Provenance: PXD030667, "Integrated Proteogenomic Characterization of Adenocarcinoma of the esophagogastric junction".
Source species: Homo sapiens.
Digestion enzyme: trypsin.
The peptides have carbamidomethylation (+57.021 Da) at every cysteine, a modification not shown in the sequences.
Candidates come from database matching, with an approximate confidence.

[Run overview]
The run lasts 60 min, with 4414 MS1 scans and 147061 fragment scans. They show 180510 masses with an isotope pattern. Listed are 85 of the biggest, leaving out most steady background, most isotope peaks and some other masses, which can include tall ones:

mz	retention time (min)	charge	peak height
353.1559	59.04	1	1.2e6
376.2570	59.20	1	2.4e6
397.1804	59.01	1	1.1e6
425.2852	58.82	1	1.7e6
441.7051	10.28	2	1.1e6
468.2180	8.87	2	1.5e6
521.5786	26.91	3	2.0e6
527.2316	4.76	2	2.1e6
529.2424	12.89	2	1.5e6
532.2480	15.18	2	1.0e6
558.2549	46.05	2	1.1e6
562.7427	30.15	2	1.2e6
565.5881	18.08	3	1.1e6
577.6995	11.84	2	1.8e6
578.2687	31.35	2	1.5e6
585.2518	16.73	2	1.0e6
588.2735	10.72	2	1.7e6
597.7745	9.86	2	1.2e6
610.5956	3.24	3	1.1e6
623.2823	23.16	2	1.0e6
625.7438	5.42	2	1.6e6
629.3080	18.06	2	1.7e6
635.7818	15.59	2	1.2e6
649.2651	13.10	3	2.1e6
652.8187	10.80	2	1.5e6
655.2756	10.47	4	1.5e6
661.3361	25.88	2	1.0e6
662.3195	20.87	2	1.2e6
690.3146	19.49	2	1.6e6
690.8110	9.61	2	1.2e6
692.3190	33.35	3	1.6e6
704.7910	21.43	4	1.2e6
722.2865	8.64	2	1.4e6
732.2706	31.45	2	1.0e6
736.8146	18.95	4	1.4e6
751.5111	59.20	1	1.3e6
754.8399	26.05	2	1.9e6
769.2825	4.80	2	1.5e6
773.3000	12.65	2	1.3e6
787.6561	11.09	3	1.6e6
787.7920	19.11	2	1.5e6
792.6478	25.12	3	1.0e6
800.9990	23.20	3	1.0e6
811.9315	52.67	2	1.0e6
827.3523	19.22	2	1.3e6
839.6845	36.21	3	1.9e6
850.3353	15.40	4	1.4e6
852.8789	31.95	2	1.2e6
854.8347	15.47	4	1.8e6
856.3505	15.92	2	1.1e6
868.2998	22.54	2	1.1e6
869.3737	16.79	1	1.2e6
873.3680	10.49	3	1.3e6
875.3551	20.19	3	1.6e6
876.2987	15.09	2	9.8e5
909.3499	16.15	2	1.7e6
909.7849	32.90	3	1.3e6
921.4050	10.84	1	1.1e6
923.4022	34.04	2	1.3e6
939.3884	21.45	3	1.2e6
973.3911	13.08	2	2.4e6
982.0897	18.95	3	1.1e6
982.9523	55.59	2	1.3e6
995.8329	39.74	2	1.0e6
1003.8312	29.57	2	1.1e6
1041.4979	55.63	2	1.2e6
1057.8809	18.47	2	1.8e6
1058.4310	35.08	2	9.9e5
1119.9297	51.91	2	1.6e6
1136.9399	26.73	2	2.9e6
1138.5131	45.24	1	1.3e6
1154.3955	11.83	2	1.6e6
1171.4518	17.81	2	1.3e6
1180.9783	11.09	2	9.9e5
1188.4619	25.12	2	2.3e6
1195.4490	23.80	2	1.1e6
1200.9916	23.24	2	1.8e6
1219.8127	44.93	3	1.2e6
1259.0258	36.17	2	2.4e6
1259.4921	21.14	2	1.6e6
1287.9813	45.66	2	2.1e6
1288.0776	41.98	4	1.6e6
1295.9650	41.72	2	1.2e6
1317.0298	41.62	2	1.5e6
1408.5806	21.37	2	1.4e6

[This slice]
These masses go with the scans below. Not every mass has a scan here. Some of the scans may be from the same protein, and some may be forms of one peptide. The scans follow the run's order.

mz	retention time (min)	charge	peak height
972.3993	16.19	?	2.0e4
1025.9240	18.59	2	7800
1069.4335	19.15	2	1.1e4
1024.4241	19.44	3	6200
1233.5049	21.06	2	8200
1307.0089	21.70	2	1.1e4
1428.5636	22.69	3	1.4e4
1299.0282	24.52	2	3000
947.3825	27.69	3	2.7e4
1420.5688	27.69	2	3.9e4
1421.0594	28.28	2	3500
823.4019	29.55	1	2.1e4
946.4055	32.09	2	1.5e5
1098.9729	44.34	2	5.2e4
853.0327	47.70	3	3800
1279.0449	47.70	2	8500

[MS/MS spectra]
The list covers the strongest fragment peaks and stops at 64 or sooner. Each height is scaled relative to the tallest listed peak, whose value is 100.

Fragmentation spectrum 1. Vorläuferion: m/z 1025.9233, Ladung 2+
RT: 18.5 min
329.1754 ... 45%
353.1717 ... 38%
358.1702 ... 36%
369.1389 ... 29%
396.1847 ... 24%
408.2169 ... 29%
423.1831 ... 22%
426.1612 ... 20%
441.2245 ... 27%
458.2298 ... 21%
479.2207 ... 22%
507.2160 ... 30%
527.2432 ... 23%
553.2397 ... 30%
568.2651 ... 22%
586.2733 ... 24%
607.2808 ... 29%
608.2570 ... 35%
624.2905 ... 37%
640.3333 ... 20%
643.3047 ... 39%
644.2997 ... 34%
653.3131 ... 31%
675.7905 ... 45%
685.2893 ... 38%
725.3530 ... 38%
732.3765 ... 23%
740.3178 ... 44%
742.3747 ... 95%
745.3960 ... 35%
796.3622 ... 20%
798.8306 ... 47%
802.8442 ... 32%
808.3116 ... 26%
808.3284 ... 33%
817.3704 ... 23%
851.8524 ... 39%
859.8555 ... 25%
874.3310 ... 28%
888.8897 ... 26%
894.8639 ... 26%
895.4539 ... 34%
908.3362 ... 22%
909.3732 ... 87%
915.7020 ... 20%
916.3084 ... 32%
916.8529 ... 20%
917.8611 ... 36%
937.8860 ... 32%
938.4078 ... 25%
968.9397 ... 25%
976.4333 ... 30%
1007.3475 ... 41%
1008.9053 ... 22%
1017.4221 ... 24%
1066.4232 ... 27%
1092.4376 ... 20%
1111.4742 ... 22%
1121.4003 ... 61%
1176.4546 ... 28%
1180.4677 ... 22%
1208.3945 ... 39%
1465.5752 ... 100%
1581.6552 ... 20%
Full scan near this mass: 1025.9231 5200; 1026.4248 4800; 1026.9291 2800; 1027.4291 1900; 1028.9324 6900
Annotation: 408.22 is y(4), 624.29 is y(6), 1007.35 is y(9), 1121.40 is y(10), 1465.58 is y(14), 329.18 is b(3), 458.23 is b(4), 586.27 is b(5), 643.30 is b(6), 742.37 is b(7), 808.33 is y(8)-H3PO4, 909.37 is y(9)-H3PO4, 916.85 is y(17)-H2O++, 568.27 is b(5)-H2O, 725.35 is b(7)-NH3, 1017.42 is prec-NH3++
Interpretation: SIQEQGVTSNTS[+79.9663]DSESSSK
Match probability: 65%
Other contenders: SIQEQGVTSNTSDSESSS[+79.9663]K (confidence 10%); SIQEQGVTSNTSDS[+79.9663]ESSSK (confidence 10%); SIQEQGVTSNT[+79.9663]SDSESSSK (confidence 5%)
Localization is not certain.

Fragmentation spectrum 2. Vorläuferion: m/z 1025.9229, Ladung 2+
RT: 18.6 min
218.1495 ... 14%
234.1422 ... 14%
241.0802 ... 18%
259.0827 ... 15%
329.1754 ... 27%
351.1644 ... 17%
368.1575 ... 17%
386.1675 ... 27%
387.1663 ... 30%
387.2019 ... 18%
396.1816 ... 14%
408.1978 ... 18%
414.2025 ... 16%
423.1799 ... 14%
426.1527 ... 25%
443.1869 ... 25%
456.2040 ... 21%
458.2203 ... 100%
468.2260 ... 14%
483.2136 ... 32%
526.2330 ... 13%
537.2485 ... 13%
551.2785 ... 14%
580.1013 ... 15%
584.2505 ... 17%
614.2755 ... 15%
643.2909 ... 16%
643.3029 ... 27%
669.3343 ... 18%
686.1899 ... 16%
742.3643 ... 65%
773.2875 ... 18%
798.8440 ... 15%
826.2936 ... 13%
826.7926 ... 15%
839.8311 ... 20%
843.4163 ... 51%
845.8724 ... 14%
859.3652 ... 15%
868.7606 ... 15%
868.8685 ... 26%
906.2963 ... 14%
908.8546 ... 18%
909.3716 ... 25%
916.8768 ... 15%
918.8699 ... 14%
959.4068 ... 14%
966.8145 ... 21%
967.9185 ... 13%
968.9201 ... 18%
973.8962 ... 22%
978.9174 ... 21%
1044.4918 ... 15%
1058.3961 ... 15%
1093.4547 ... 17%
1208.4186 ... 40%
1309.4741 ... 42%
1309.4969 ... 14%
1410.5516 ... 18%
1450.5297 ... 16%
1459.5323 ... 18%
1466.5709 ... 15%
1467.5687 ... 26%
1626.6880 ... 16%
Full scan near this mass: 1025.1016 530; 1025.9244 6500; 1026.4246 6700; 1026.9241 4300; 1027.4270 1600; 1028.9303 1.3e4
Annotation: 234.14 is y(2), 408.20 is y(4), 537.25 is y(5), 906.30 is y(8), 1208.42 is y(11), 1309.47 is y(12), 329.18 is b(3), 458.22 is b(4), 643.30 is b(6), 742.36 is b(7), 843.42 is b(8), 1044.49 is b(10), 909.37 is y(9)-H3PO4, 916.88 is y(17)-H2O++, 973.90 is y(18)-NH3++, 443.19 is QEQG internal
Interpretation: SIQEQGVTSNTSDS[+79.9663]ESSSK
Match probability: 55%
Other contenders: SIQEQGVTSNTS[+79.9663]DSESSSK (confidence 35%)
Localization is not certain.

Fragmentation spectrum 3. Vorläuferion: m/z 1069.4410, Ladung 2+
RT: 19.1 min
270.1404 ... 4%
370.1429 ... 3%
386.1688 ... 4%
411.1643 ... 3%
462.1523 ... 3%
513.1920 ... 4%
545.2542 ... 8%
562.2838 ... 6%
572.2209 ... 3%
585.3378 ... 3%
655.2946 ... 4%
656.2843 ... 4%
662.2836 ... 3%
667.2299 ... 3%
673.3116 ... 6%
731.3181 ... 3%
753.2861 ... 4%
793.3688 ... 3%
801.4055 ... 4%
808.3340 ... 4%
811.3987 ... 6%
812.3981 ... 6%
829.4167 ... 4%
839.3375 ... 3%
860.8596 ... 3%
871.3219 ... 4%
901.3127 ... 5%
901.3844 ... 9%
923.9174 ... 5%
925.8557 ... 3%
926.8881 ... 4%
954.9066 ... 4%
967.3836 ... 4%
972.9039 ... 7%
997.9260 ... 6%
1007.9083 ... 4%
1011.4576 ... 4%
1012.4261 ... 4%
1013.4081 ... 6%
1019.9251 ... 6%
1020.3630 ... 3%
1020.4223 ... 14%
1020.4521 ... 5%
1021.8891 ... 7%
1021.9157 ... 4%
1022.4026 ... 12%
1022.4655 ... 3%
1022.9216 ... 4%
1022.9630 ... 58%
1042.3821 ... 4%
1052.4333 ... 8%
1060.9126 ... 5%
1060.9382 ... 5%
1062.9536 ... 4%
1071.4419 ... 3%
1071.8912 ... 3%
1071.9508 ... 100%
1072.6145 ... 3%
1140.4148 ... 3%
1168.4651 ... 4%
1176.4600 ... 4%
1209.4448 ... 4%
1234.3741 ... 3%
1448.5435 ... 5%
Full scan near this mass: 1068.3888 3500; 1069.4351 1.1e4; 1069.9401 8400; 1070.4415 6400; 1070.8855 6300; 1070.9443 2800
Annotation: 925.86 is y(17)++, 545.25 is b(5), 673.31 is b(6), 829.42 is b(8), 808.33 is y(8)-H3PO4, 1448.54 is y(14)-NH3, 270.14 is b(3)-H2O, 655.29 is b(6)-H2O, 656.28 is b(6)-NH3, 811.40 is b(8)-H2O, 801.41 is a(8), 1020.45 is prec-H3PO4++, 1060.94 is prec-NH3++
Interpretation: SSIQEQGVTSNTSDSESSS[+79.9663]K
Match probability: 25%
Other contenders: SSIQEQGVTSNTSDSESS[+79.9663]SK (confidence 15%); SSIQEQGVTSNTSDSES[+79.9663]SSK (confidence 15%); SSIQEQGVTSNTSDS[+79.9663]ESSSK (confidence 5%)
Localization is not certain.

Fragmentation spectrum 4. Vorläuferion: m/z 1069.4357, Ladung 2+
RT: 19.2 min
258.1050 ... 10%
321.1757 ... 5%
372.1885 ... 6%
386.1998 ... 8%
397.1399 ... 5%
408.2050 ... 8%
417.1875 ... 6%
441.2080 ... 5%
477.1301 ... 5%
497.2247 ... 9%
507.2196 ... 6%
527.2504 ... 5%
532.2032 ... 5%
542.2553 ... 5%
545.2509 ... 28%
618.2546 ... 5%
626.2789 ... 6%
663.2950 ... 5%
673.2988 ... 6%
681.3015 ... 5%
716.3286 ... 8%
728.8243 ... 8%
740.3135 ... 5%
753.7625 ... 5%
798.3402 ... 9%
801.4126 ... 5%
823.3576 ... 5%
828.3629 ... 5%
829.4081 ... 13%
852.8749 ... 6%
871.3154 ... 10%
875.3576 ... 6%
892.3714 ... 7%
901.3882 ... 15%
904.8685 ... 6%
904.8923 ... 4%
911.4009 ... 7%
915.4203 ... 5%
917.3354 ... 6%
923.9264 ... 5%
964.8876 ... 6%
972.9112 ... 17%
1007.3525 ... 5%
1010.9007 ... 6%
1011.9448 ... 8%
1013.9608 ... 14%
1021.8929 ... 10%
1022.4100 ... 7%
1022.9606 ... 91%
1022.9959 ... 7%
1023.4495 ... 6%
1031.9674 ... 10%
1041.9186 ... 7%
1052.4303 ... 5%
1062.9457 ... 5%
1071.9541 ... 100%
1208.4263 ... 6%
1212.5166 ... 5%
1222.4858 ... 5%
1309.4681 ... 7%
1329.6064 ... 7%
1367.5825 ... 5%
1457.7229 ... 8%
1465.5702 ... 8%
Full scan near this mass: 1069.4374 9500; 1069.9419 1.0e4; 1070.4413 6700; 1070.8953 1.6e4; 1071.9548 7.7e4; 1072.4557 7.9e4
Annotation: 321.18 is y(3), 408.21 is y(4), 1007.35 is y(9), 1208.43 is y(11), 1309.47 is y(12), 1465.57 is y(14), 545.25 is b(5), 829.41 is b(8), 1367.58 is y(14)-H3PO4, 527.25 is b(5)-H2O, 801.41 is a(8)
Interpretation: SSIQEQGVTSNTSDS[+79.9663]ESSSK
Match probability: 40%
Other contenders: SSIQEQGVTSNTS[+79.9663]DSESSSK (confidence 30%); SSIQEQGVTSNT[+79.9663]SDSESSSK (confidence 10%)
Localization is not certain.

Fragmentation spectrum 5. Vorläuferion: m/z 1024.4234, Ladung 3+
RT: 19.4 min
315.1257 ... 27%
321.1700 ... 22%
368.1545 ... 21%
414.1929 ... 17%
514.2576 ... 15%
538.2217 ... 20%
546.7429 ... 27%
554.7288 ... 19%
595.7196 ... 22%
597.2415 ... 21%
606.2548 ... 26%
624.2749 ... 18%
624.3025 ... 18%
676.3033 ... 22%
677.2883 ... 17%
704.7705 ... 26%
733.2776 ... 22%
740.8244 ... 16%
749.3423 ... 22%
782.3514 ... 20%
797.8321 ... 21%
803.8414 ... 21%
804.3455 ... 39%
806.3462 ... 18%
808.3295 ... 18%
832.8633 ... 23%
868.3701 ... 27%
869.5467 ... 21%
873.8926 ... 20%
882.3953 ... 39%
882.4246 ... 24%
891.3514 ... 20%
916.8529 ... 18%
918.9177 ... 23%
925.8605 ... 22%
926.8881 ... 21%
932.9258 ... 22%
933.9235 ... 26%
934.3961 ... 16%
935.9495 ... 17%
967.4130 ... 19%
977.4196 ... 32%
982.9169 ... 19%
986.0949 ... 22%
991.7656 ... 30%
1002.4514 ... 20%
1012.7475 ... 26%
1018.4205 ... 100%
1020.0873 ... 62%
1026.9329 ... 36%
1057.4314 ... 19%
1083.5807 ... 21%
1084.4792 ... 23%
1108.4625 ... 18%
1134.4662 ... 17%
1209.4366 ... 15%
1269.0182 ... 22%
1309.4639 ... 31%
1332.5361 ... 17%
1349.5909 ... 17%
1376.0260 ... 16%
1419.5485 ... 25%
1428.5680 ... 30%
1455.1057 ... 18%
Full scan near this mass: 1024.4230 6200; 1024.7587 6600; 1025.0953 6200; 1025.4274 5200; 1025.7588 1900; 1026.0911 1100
Annotation: 321.17 is y(3), 624.27 is y(6), 1309.46 is y(12), 704.77 is y(13)++, 733.28 is y(14)++, 925.86 is y(17)++, 1428.57 is y(26)++, 606.25 is b(5), 677.29 is b(6), 934.40 is b(8), 1108.46 is b(10), 554.73 is b(10)++, 1349.59 is b(12), 803.84 is b(14)++, 1332.54 is b(24)++, 1376.03 is b(25)++, 1419.55 is b(26)++, 808.33 is y(8)-H3PO4, 595.72 is y(11)-H2O++, 916.85 is y(17)-H2O++, 967.41 is b(18)-NH3++, 991.77 is prec-H3PO4+++, 1018.42 is prec-H2O+++, 315.13 is EQG internal, 414.19 is EQGV internal, 804.35 is b(14)++ iso1
Interpretation: SKENM[+15.9949]AQESSIQEQGVTSNTS[+79.9663]DSESSSK
Match probability: 60%
Other contenders: SKENM[+15.9949]AQESSIQEQGVTS[+79.9663]NTSDSESSSK (confidence 15%); SKENM[+15.9949]AQESSIQEQGVT[+79.9663]SNTSDSESSSK (confidence 10%); SKENM[+15.9949]AQESSIQEQGVTSNT[+79.9663]SDSESSSK (confidence 5%)
Localization is not certain.

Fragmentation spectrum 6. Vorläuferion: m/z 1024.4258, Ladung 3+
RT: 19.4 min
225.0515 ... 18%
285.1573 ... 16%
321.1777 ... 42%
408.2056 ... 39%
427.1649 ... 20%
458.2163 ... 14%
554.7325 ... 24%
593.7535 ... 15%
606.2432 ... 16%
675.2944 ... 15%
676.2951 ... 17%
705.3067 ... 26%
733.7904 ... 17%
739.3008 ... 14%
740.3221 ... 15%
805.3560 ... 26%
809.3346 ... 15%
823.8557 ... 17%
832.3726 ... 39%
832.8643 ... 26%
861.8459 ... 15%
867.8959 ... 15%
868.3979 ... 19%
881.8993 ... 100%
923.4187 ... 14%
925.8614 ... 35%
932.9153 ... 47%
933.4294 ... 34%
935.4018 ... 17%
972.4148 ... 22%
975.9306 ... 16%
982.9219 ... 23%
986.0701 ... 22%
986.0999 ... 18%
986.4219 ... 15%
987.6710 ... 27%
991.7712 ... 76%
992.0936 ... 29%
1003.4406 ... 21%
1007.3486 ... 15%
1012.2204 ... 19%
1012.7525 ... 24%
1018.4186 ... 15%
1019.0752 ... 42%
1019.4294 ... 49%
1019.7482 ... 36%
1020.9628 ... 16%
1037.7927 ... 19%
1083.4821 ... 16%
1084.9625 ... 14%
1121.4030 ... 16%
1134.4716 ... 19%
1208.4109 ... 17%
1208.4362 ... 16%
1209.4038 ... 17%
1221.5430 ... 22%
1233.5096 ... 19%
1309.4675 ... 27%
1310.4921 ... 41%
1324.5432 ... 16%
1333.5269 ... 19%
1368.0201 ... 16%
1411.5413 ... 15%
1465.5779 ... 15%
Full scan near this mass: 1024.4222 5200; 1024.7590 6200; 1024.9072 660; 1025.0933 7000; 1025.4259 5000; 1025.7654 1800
Annotation: 321.18 is y(3), 408.21 is y(4), 739.30 is y(7), 1007.35 is y(9), 1121.40 is y(10), 1208.44 is y(11), 1309.47 is y(12), 1465.58 is y(14), 861.85 is y(16)++, 925.86 is y(17)++, 1233.51 is y(23)++, 606.24 is b(5), 805.36 is b(7), 554.73 is b(10)++, 1221.54 is b(11), 675.29 is b(12)++, 832.37 is b(15)++, 881.90 is b(16)++, 975.93 is b(18)++, 1083.48 is b(20)++, 933.43 is y(18)-H3PO4++, 1084.96 is y(21)-H3PO4++, 823.86 is b(15)-NH3++, 923.42 is b(17)-H2O++, 991.77 is prec-H3PO4+++, 1018.42 is prec-H2O+++, 285.16 is QGV internal
Interpretation: SKENM[+15.9949]AQESSIQEQGVTSNTS[+79.9663]DSESSSK
Match probability: 70%
Other contenders: SKENM[+15.9949]AQESSIQEQGVTSNTSDS[+79.9663]ESSSK (confidence 15%); SKENM[+15.9949]AQESSIQEQGVTSNT[+79.9663]SDSESSSK (confidence 10%)
Localization is not certain.

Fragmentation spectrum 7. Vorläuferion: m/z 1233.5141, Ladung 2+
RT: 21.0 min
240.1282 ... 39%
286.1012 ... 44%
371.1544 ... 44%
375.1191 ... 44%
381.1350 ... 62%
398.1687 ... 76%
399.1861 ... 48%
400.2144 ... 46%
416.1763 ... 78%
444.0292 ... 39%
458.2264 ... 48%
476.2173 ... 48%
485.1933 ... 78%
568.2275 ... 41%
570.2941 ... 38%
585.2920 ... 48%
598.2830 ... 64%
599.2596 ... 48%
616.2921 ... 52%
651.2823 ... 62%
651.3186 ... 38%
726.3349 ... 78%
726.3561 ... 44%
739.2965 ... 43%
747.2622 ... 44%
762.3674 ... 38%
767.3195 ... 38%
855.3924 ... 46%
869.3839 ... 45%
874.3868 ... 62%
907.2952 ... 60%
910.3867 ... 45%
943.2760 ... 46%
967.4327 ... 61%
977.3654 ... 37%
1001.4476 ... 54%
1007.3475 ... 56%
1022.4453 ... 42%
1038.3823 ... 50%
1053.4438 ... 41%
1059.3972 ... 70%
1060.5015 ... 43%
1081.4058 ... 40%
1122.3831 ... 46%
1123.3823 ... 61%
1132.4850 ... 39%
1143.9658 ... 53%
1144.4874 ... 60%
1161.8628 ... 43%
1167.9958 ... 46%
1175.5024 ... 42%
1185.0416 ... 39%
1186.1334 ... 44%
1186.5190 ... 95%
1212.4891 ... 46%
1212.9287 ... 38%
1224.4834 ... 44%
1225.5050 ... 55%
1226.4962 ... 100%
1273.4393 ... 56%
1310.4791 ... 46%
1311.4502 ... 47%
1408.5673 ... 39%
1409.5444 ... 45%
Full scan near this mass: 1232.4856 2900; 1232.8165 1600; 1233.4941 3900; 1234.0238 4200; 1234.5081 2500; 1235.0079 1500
Annotation: 1007.35 is y(9), 1408.57 is y(13), 416.18 is b(4), 616.29 is b(6), 1001.45 is b(9), 398.17 is b(4)-H2O, 485.19 is b(5)-H2O, 598.28 is b(6)-H2O, 599.26 is b(6)-NH3, 726.33 is b(7)-H2O, 855.39 is b(8)-H2O, 1224.48 is prec-H2O++, 458.23 is SIQE internal
Interpretation: AQESSIQEQGVTSNTSDS[+79.9663]ESSSK
Match probability: 5%
Other contenders: AQESSIQEQGVTSNTSDSES[+79.9663]SSK (confidence 5%); AQESSIQEQGVTSNTSDSESS[+79.9663]SK (confidence 5%); AQESSIQEQGVTSNTSDSESSS[+79.9663]K (confidence 5%)
Localization is not certain.

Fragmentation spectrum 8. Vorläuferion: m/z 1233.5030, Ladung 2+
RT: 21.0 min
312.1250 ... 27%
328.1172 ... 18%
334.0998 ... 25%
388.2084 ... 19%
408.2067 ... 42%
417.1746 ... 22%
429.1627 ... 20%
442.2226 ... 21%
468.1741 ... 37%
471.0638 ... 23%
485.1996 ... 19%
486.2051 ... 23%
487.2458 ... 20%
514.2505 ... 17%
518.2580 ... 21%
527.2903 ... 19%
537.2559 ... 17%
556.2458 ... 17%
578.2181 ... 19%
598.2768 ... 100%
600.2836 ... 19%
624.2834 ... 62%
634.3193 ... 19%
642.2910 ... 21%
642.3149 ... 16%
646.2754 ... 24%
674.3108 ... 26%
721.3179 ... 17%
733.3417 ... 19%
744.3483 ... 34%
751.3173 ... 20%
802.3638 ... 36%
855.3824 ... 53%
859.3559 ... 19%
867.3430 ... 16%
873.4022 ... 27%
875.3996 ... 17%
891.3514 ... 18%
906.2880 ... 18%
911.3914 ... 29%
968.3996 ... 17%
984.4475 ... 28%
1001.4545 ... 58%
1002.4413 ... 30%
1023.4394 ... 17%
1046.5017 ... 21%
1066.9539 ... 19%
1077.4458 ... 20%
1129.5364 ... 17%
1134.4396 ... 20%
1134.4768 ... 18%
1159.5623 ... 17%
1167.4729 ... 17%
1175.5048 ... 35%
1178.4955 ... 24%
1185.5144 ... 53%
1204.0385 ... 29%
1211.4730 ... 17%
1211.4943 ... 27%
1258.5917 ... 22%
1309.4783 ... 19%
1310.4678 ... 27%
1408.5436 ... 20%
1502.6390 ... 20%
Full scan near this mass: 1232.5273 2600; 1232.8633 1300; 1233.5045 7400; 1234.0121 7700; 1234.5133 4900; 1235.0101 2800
Annotation: 408.21 is y(4), 537.26 is y(5), 624.28 is y(6), 1309.48 is y(12), 1408.54 is y(13), 744.35 is b(7), 873.40 is b(8), 1001.45 is b(9), 1258.59 is b(12), 1023.44 is y(10)-H3PO4, 1211.49 is y(12)-H3PO4, 312.13 is b(3)-NH3, 485.20 is b(5)-H2O, 598.28 is b(6)-H2O, 855.38 is b(8)-H2O
Interpretation: AQESSIQEQGVTSNTS[+79.9663]DSESSSK
Match probability: 55%
Other contenders: AQESSIQEQGVTSNT[+79.9663]SDSESSSK (confidence 25%); AQESSIQEQGVTS[+79.9663]NTSDSESSSK (confidence 5%)
Localization is not certain.

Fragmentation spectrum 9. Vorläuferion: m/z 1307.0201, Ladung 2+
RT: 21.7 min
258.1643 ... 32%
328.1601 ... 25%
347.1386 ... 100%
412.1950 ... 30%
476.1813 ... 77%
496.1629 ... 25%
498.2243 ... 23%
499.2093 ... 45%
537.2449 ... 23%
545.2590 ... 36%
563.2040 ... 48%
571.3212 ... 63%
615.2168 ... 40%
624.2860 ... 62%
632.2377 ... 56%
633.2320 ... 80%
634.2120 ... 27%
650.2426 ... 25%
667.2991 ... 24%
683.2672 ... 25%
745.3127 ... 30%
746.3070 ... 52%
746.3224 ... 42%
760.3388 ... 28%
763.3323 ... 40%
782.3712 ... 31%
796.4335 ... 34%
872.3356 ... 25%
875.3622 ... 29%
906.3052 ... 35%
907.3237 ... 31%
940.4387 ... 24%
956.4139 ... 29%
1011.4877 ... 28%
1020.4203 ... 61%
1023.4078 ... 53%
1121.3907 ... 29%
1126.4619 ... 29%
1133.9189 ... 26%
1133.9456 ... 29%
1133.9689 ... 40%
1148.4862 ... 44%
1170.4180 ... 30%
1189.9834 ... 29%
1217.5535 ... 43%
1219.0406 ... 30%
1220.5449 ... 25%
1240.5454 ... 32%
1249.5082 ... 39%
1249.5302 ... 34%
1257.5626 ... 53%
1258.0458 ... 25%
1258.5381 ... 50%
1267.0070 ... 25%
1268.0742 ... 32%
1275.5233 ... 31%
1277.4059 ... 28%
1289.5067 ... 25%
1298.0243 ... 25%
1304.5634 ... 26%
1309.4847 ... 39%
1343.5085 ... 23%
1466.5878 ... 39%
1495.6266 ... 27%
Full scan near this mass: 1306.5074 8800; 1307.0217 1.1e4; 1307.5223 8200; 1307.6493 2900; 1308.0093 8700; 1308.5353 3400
Annotation: 537.24 is y(5), 624.29 is y(6), 906.31 is y(8), 1121.39 is y(10), 1309.48 is y(12), 1133.97 is y(21)++, 347.14 is b(3), 476.18 is b(4), 563.20 is b(5), 650.24 is b(6), 763.33 is b(7), 1020.42 is b(9), 1148.49 is b(10), 1304.56 is b(12), 1023.41 is y(10)-H3PO4, 1495.63 is y(15)-H3PO4, 499.21 is b(5)-CH4SO, 632.24 is b(6)-H2O, 745.31 is b(7)-H2O, 746.31 is b(7)-NH3, 1258.05 is prec-H3PO4++, 1298.02 is prec-H2O++, 1258.54 is prec-H3PO4++ iso1
Interpretation: M[+15.9949]AQESSIQEQGVTSNTS[+79.9663]DSESSSK
Match probability: 65%
Other contenders: M[+15.9949]AQESSIQEQGVTSNTSDS[+79.9663]ESSSK (confidence 15%); M[+15.9949]AQESSIQEQGVTSNT[+79.9663]SDSESSSK (confidence 5%)
Localization is not certain.

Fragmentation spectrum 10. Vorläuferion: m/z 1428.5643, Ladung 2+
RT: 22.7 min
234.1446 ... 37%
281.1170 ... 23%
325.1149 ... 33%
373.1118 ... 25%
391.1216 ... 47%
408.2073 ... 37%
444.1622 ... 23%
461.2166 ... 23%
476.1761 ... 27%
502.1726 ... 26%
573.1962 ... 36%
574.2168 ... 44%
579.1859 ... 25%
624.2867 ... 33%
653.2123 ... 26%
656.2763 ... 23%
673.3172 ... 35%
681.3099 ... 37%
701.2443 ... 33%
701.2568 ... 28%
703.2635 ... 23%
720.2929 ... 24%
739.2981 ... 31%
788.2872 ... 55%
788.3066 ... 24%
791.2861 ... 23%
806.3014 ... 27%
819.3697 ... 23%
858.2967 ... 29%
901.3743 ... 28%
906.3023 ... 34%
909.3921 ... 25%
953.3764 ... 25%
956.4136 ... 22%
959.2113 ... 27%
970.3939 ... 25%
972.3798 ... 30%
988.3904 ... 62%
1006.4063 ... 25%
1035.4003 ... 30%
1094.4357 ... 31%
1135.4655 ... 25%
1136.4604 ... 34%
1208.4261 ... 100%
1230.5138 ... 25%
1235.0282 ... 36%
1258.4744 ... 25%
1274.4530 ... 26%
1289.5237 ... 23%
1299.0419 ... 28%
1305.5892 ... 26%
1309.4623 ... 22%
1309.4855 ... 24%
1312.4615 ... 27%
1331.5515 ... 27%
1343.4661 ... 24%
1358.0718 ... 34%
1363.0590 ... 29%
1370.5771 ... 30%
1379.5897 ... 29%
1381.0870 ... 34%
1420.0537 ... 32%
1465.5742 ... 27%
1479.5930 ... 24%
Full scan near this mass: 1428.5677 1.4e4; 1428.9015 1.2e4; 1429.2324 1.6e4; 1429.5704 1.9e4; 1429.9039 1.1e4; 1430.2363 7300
Annotation: 234.14 is y(2), 408.21 is y(4), 624.29 is y(6), 739.30 is y(7), 906.30 is y(8), 1208.43 is y(11), 1309.49 is y(12), 1465.57 is y(14), 391.12 is b(3), 806.30 is b(7), 1006.41 is b(9), 909.39 is y(9)-H3PO4, 788.31 is y(15)-H2O++, 373.11 is b(3)-H2O, 444.16 is b(4)-H2O, 573.20 is b(5)-NH3, 701.26 is b(6)-H2O, 788.29 is b(7)-H2O, 988.39 is b(9)-H2O, 1379.59 is prec-H3PO4++, 1420.05 is prec-NH3++, 476.18 is M[+15.9949]AQE internal
Interpretation: ENM[+15.9949]AQESSIQEQGVTSNTS[+79.9663]DSESSSK
Match probability: 85%

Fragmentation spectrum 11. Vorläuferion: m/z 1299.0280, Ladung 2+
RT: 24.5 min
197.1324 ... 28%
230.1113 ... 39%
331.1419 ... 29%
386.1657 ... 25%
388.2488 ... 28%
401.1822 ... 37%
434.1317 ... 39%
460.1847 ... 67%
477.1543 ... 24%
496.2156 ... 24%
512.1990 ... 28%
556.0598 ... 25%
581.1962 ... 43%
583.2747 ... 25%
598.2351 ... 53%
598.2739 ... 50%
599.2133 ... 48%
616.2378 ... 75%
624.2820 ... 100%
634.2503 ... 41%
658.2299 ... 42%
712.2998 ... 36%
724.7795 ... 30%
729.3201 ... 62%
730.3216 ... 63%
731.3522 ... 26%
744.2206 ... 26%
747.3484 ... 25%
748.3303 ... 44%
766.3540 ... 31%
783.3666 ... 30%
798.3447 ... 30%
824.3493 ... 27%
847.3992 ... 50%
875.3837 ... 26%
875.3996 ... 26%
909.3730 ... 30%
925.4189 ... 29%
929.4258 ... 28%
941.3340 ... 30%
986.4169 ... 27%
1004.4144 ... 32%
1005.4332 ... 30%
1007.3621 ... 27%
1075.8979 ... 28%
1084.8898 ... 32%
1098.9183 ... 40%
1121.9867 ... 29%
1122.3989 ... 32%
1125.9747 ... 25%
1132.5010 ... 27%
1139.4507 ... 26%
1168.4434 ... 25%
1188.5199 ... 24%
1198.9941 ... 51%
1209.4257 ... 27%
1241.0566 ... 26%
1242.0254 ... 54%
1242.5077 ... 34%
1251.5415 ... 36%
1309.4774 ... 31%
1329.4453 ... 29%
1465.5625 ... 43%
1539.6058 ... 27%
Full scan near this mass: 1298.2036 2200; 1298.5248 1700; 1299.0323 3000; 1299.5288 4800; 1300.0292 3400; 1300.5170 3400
Annotation: 624.28 is y(6), 1007.36 is y(9), 1309.48 is y(12), 1465.56 is y(14), 331.14 is b(3), 460.18 is b(4), 634.25 is b(6), 747.35 is b(7), 875.40 is b(8), 1132.50 is b(10), 909.37 is y(9)-H3PO4, 724.78 is y(14)-NH3++, 748.33 is y(15)-H3PO4++, 616.24 is b(6)-H2O, 729.32 is b(7)-H2O, 730.32 is b(7)-NH3, 986.42 is b(9)-H2O, 847.40 is a(8), 386.17 is QEQ internal
Interpretation: MAQESSIQEQGVTSNTS[+79.9663]DSESSSK
Match probability: 45%
Other contenders: MAQESSIQEQGVTSNT[+79.9663]SDSESSSK (confidence 25%)
Localization is not certain.

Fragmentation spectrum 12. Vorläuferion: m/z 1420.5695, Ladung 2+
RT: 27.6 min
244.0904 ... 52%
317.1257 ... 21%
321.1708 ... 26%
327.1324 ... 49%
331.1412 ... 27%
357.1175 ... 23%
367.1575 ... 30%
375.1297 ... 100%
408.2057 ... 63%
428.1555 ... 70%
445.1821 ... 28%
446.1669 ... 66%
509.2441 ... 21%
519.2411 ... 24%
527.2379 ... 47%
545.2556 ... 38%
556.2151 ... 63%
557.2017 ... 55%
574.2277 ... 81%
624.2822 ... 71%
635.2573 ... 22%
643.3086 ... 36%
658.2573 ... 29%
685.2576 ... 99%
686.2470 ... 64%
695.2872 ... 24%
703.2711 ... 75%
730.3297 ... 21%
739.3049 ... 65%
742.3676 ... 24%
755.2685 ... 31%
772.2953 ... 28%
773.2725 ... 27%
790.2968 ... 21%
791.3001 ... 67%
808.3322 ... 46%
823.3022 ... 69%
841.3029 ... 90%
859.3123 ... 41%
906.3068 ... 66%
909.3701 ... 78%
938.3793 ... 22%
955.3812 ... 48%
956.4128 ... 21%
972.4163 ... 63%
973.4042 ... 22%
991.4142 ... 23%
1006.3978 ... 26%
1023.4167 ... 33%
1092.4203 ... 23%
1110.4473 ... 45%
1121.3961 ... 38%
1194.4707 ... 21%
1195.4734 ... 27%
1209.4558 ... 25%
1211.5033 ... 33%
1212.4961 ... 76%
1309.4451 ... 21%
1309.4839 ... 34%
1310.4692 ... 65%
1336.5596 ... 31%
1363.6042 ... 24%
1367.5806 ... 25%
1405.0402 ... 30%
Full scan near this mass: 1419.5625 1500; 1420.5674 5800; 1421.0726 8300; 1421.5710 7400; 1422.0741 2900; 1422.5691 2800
Compared with scan 10, the neutral mass is about 15.99 Da lighter. The peaks in common include scan 10's y(4), y(6), y(7), y(8) and y(12). Moved by the same mass: that scan's b(3) to 375.13, b(7) to 790.30.
Annotation: 321.17 is y(3), 408.21 is y(4), 624.28 is y(6), 739.30 is y(7), 906.31 is y(8), 1121.40 is y(10), 1309.48 is y(12), 244.09 is b(2), 375.13 is b(3), 446.17 is b(4), 574.23 is b(5), 703.27 is b(6), 790.30 is b(7), 519.24 is y(5)-H2O, 808.33 is y(8)-H3PO4, 909.37 is y(9)-H3PO4, 1023.42 is y(10)-H3PO4, 1110.45 is y(11)-H3PO4, 1211.50 is y(12)-H3PO4, 1367.58 is y(14)-H3PO4, 357.12 is b(3)-H2O, 428.16 is b(4)-H2O, 556.22 is b(5)-H2O, 557.20 is b(5)-NH3, 685.26 is b(6)-H2O, 686.25 is b(6)-NH3, 772.30 is b(7)-H2O, 773.27 is b(7)-NH3, 859.31 is b(8)-H2O, 972.42 is b(9)-H2O, 973.40 is b(9)-NH3, 317.13 is NMA internal, 331.14 is MAQ internal, 445.18 is NMAQ internal
Interpretation: ENMAQESSIQEQGVTSNTS[+79.9663]DSESSSK
Match probability: 95%

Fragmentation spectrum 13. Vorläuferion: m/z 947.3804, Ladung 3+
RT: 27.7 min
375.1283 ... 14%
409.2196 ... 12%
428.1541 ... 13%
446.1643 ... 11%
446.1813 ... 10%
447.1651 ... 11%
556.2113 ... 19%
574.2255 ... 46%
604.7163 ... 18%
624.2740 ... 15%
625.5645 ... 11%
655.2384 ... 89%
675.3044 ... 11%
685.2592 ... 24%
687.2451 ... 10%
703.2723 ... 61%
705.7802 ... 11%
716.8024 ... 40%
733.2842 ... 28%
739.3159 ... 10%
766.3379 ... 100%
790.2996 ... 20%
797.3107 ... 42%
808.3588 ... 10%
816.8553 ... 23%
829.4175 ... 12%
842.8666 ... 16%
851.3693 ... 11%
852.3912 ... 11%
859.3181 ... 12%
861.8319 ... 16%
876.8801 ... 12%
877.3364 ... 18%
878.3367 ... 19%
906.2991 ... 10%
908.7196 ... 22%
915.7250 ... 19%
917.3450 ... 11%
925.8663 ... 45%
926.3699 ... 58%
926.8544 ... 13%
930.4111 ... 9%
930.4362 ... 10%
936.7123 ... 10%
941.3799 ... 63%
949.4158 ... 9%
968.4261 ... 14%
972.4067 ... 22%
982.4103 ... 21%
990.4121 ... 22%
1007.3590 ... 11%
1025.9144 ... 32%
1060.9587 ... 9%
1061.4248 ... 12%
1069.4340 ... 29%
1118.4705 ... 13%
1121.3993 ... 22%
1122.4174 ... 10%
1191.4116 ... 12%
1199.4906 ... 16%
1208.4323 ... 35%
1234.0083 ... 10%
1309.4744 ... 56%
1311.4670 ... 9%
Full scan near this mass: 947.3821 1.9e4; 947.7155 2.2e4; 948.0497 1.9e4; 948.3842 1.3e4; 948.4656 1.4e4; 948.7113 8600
Same neutral mass as scan 12, at another charge and at about the same time. The peaks in common include scan 12's b(5), b(6), b(7), y(6), y(7), y(8), y(10) and y(12).
Annotation: 624.27 is y(6), 739.32 is y(7), 906.30 is y(8), 1007.36 is y(9), 1121.40 is y(10), 1208.43 is y(11), 604.72 is y(11)++, 1309.47 is y(12), 655.24 is y(12)++, 733.28 is y(14)++, 797.31 is y(15)++, 861.83 is y(16)++, 925.87 is y(17)++, 982.41 is y(18)++, 1025.91 is y(19)++, 1069.43 is y(20)++, 375.13 is b(3), 446.16 is b(4), 574.23 is b(5), 703.27 is b(6), 790.30 is b(7), 877.34 is b(8), 990.41 is b(9), 1118.47 is b(10), 1191.41 is y(11)-NH3, 876.88 is y(17)-H3PO4++, 917.35 is y(17)-NH3++, 428.15 is b(4)-H2O, 556.21 is b(5)-H2O, 685.26 is b(6)-H2O, 859.32 is b(8)-H2O, 972.41 is b(9)-H2O, 941.38 is prec-H2O+++, 878.34 is b(8) iso1, 926.37 is y(17)++ iso1
Interpretation: ENMAQESSIQEQGVTSNTS[+79.9663]DSESSSK
Match probability: 90%
Other contenders: ENMAQESSIQEQGVTSNT[+79.9663]SDSESSSK (confidence 5%)
Localization is not certain.

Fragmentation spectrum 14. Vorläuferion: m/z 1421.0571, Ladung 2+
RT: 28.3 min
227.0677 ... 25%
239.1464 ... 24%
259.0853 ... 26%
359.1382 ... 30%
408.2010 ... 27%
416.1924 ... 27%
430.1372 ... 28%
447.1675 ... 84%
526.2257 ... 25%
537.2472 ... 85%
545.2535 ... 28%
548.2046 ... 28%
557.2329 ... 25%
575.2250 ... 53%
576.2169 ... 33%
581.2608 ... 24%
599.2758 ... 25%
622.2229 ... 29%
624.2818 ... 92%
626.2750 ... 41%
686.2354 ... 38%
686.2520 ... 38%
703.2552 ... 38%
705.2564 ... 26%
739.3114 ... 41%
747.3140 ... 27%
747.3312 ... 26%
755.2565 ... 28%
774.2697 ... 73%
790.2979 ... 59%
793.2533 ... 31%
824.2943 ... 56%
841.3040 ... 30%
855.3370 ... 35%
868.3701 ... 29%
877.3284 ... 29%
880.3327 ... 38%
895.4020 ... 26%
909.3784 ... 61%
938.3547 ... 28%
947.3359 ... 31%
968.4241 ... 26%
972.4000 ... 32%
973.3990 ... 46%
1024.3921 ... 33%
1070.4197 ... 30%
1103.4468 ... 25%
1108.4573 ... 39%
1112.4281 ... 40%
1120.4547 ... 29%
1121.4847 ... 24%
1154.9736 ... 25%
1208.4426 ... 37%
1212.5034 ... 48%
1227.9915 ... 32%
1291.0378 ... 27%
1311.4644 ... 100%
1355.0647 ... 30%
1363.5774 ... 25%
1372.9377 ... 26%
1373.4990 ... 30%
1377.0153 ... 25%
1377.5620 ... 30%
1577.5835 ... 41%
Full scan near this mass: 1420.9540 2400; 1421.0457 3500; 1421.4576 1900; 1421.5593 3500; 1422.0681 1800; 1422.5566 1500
Annotation: 408.20 is y(4), 537.25 is y(5), 624.28 is y(6), 739.31 is y(7), 1208.44 is y(11), 703.26 is b(6), 790.30 is b(7), 877.33 is b(8), 909.38 is y(9)-H3PO4, 227.07 is b(2)-NH3, 686.25 is b(6)-NH3, 972.40 is b(9)-H2O, 973.40 is b(9)-NH3
Interpretation: ENMAQESSIQEQGVTSNTS[+79.9663]DSESSSK via the M+1 peak
Match probability: 55%
Other contenders: ENMAQESSIQEQGVTS[+79.9663]N[+0.9840]TSDSESSSK (confidence 10%); ENMAQESSIQEQGVTSNT[+79.9663]SDSESSSK via the M+1 peak (confidence 10%)

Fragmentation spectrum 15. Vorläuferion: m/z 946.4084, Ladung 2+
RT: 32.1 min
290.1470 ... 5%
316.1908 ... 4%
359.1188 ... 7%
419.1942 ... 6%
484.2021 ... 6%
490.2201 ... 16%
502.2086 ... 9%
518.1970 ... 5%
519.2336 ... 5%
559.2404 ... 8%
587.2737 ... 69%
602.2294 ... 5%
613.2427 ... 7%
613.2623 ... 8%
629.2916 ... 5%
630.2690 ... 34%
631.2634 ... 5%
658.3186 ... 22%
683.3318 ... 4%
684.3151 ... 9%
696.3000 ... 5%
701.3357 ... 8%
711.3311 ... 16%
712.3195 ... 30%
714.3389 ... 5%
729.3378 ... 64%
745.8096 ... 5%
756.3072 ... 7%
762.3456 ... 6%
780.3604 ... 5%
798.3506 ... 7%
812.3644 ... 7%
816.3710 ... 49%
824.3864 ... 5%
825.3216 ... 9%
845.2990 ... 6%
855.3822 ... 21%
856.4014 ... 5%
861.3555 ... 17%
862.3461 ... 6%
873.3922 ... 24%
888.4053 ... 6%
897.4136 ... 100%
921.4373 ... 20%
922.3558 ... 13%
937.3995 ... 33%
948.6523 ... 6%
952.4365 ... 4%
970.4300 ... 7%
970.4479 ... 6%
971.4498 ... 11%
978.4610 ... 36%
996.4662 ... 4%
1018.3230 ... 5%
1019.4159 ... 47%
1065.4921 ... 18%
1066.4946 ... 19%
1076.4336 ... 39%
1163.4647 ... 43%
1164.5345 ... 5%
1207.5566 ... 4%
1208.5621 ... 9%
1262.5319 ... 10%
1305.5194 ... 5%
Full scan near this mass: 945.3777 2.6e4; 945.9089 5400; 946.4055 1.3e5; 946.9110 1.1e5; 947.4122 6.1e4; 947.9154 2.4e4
Annotation: 290.15 is y(2), 419.19 is y(3), 490.22 is y(4), 587.27 is y(5), 658.32 is y(6), 825.32 is y(7), 922.36 is y(8), 1019.42 is y(9), 1076.43 is y(10), 1163.46 is y(11), 1262.53 is y(12), 861.36 is y(16)++, 502.21 is b(5), 630.27 is b(6), 729.34 is b(7), 816.37 is b(8), 873.39 is b(9), 970.45 is b(10), 1305.52 is b(13), 824.39 is y(8)-H3PO4, 921.44 is y(9)-H3PO4, 978.46 is y(10)-H3PO4, 1065.49 is y(11)-H3PO4, 812.36 is y(16)-H3PO4++, 484.20 is b(5)-H2O, 613.24 is b(6)-NH3, 711.33 is b(7)-H2O, 712.32 is b(7)-NH3, 798.35 is b(8)-H2O, 855.38 is b(9)-H2O, 952.44 is b(10)-H2O, 1207.56 is b(13)-H3PO4, 897.41 is prec-H3PO4++, 937.40 is prec-H2O++, 359.12 is DDQ internal, 1066.49 is y(11)-H3PO4 iso1
Interpretation: GLTDDQVSGPPS[+79.9663]APAEDR
Match probability: 99%

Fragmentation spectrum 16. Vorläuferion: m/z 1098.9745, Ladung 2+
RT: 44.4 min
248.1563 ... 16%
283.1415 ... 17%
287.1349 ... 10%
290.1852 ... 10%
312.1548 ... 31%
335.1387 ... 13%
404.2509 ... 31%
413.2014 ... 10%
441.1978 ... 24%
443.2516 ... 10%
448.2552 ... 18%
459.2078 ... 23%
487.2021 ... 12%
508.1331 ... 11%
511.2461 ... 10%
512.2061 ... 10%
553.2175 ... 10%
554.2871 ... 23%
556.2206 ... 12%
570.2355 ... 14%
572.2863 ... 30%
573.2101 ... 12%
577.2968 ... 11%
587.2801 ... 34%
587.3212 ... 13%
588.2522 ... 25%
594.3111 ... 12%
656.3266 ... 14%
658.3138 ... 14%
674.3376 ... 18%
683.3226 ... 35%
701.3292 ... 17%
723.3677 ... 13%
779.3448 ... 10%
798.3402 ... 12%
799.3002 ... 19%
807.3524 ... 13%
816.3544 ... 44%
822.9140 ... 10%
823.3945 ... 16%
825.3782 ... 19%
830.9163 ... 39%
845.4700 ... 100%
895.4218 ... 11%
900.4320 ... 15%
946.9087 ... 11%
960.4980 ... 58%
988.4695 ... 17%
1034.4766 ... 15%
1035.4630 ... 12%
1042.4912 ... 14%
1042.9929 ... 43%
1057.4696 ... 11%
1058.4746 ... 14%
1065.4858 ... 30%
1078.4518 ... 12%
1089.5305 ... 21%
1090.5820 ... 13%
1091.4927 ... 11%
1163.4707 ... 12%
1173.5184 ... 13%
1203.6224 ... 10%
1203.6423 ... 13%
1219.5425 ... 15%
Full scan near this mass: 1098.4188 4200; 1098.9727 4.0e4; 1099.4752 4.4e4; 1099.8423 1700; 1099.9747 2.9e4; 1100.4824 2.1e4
Annotation: 587.28 is y(5), 658.31 is y(6), 1163.47 is y(11), 577.30 is b(6), 807.35 is b(8), 1034.48 is b(10), 1065.49 is y(11)-H3PO4
Interpretation: SAFGLTDDQVSGPPS[+79.9663]APAEDR
Match probability: 35%
Other contenders: SAFGLTDDQVS[+79.9663]GPPSAPAEDR (confidence 35%)
Localization is not certain.

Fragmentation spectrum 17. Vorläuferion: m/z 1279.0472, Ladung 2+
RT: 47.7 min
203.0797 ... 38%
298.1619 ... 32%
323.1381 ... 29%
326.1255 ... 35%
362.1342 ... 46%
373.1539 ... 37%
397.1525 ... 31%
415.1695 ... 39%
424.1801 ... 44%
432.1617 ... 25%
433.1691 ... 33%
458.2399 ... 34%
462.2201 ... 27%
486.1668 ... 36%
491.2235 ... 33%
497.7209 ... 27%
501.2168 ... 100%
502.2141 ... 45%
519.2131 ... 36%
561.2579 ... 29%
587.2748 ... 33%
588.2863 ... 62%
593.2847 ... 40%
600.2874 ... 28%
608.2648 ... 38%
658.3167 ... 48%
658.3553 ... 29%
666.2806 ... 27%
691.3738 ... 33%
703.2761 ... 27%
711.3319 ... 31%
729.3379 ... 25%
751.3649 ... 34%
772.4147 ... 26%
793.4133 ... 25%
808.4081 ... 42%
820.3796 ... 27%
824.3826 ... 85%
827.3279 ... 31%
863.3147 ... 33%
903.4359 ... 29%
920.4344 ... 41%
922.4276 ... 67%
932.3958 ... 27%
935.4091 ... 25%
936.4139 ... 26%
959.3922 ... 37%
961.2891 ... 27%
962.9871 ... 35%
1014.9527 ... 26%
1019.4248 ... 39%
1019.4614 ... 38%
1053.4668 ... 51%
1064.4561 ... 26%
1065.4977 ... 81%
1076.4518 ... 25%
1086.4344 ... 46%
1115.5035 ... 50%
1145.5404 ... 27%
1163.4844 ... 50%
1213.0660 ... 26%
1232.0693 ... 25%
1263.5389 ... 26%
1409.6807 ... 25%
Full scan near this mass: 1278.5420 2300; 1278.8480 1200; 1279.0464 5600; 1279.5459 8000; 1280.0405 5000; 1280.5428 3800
Compared with scan 15, the neutral mass is about 665.28 Da heavier. The peaks in common include scan 15's y(5), y(6), y(9), y(10) and y(11).
Annotation: 587.27 is y(5), 658.32 is y(6), 1019.42 is y(9), 1076.45 is y(10), 1163.48 is y(11), 519.21 is b(5), 666.28 is b(6), 824.38 is y(8)-H3PO4, 1065.50 is y(11)-H3PO4, 501.22 is b(5)-H2O, 920.43 is b(9)-NH3
Interpretation: NVM[+15.9949]SAFGLTDDQVSGPPS[+79.9663]APAEDR
Match probability: 90%

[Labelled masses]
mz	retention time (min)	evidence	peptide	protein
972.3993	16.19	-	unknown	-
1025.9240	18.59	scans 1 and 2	SIQEQGVTSNTS[+79.9663]DSESSSK (site uncertain)	DLG3 (or a close relative)
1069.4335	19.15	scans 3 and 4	SSIQEQGVTSNTSDS[+79.9663]ESSSK (site uncertain)	DLG3 (or a close relative)
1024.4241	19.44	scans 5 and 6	SKENM[+15.9949]AQESSIQEQGVTSNTS[+79.9663]DSESSSK (site uncertain)	DLG3 (or a close relative)
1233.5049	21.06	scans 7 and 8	AQESSIQEQGVTSNTS[+79.9663]DSESSSK (site uncertain)	DLG3 (or a close relative)
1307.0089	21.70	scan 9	M[+15.9949]AQESSIQEQGVTSNTS[+79.9663]DSESSSK (site uncertain)	DLG3 (or a close relative)
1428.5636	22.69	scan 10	ENM[+15.9949]AQESSIQEQGVTSNTS[+79.9663]DSESSSK	DLG3 (or a close relative)
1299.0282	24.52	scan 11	MAQESSIQEQGVTSNTS[+79.9663]DSESSSK (only a guess)	DLG3 (or a close relative), if the peptide is right
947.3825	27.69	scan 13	ENMAQESSIQEQGVTSNTS[+79.9663]DSESSSK (site uncertain)	DLG3 (or a close relative)
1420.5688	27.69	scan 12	ENMAQESSIQEQGVTSNTS[+79.9663]DSESSSK	DLG3 (or a close relative)
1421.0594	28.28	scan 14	ENMAQESSIQEQGVTSNTS[+79.9663]DSESSSK via the M+1 peak (uncertain)	DLG3 (or a close relative), if the peptide is right
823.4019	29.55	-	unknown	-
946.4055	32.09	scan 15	GLTDDQVSGPPS[+79.9663]APAEDR	TFG
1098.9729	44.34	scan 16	SAFGLTDDQVSGPPS[+79.9663]APAEDR (only a guess)	TFG, if the peptide is right
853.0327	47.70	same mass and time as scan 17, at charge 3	NVM[+15.9949]SAFGLTDDQVSGPPS[+79.9663]APAEDR	TFG
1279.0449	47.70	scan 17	NVM[+15.9949]SAFGLTDDQVSGPPS[+79.9663]APAEDR	TFG

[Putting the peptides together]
- Scans 1, 2, 4, 5, 6, 8, 9, 10, 12 and 13: 6 peptides of Isoform 2 of Disks large homolog 3 (DLG3, Q92796-2). These scans cover residues 275-302 of its 512 residues. Each could also come from a close relative. Scans 3, 7, 11 and 14 may belong here too.
- Scans 15 and 17: 2 peptides of Protein TFG (TFG, Q92734). These scans cover residues 180-203 of its 400 residues. Scan 16 may belong here too.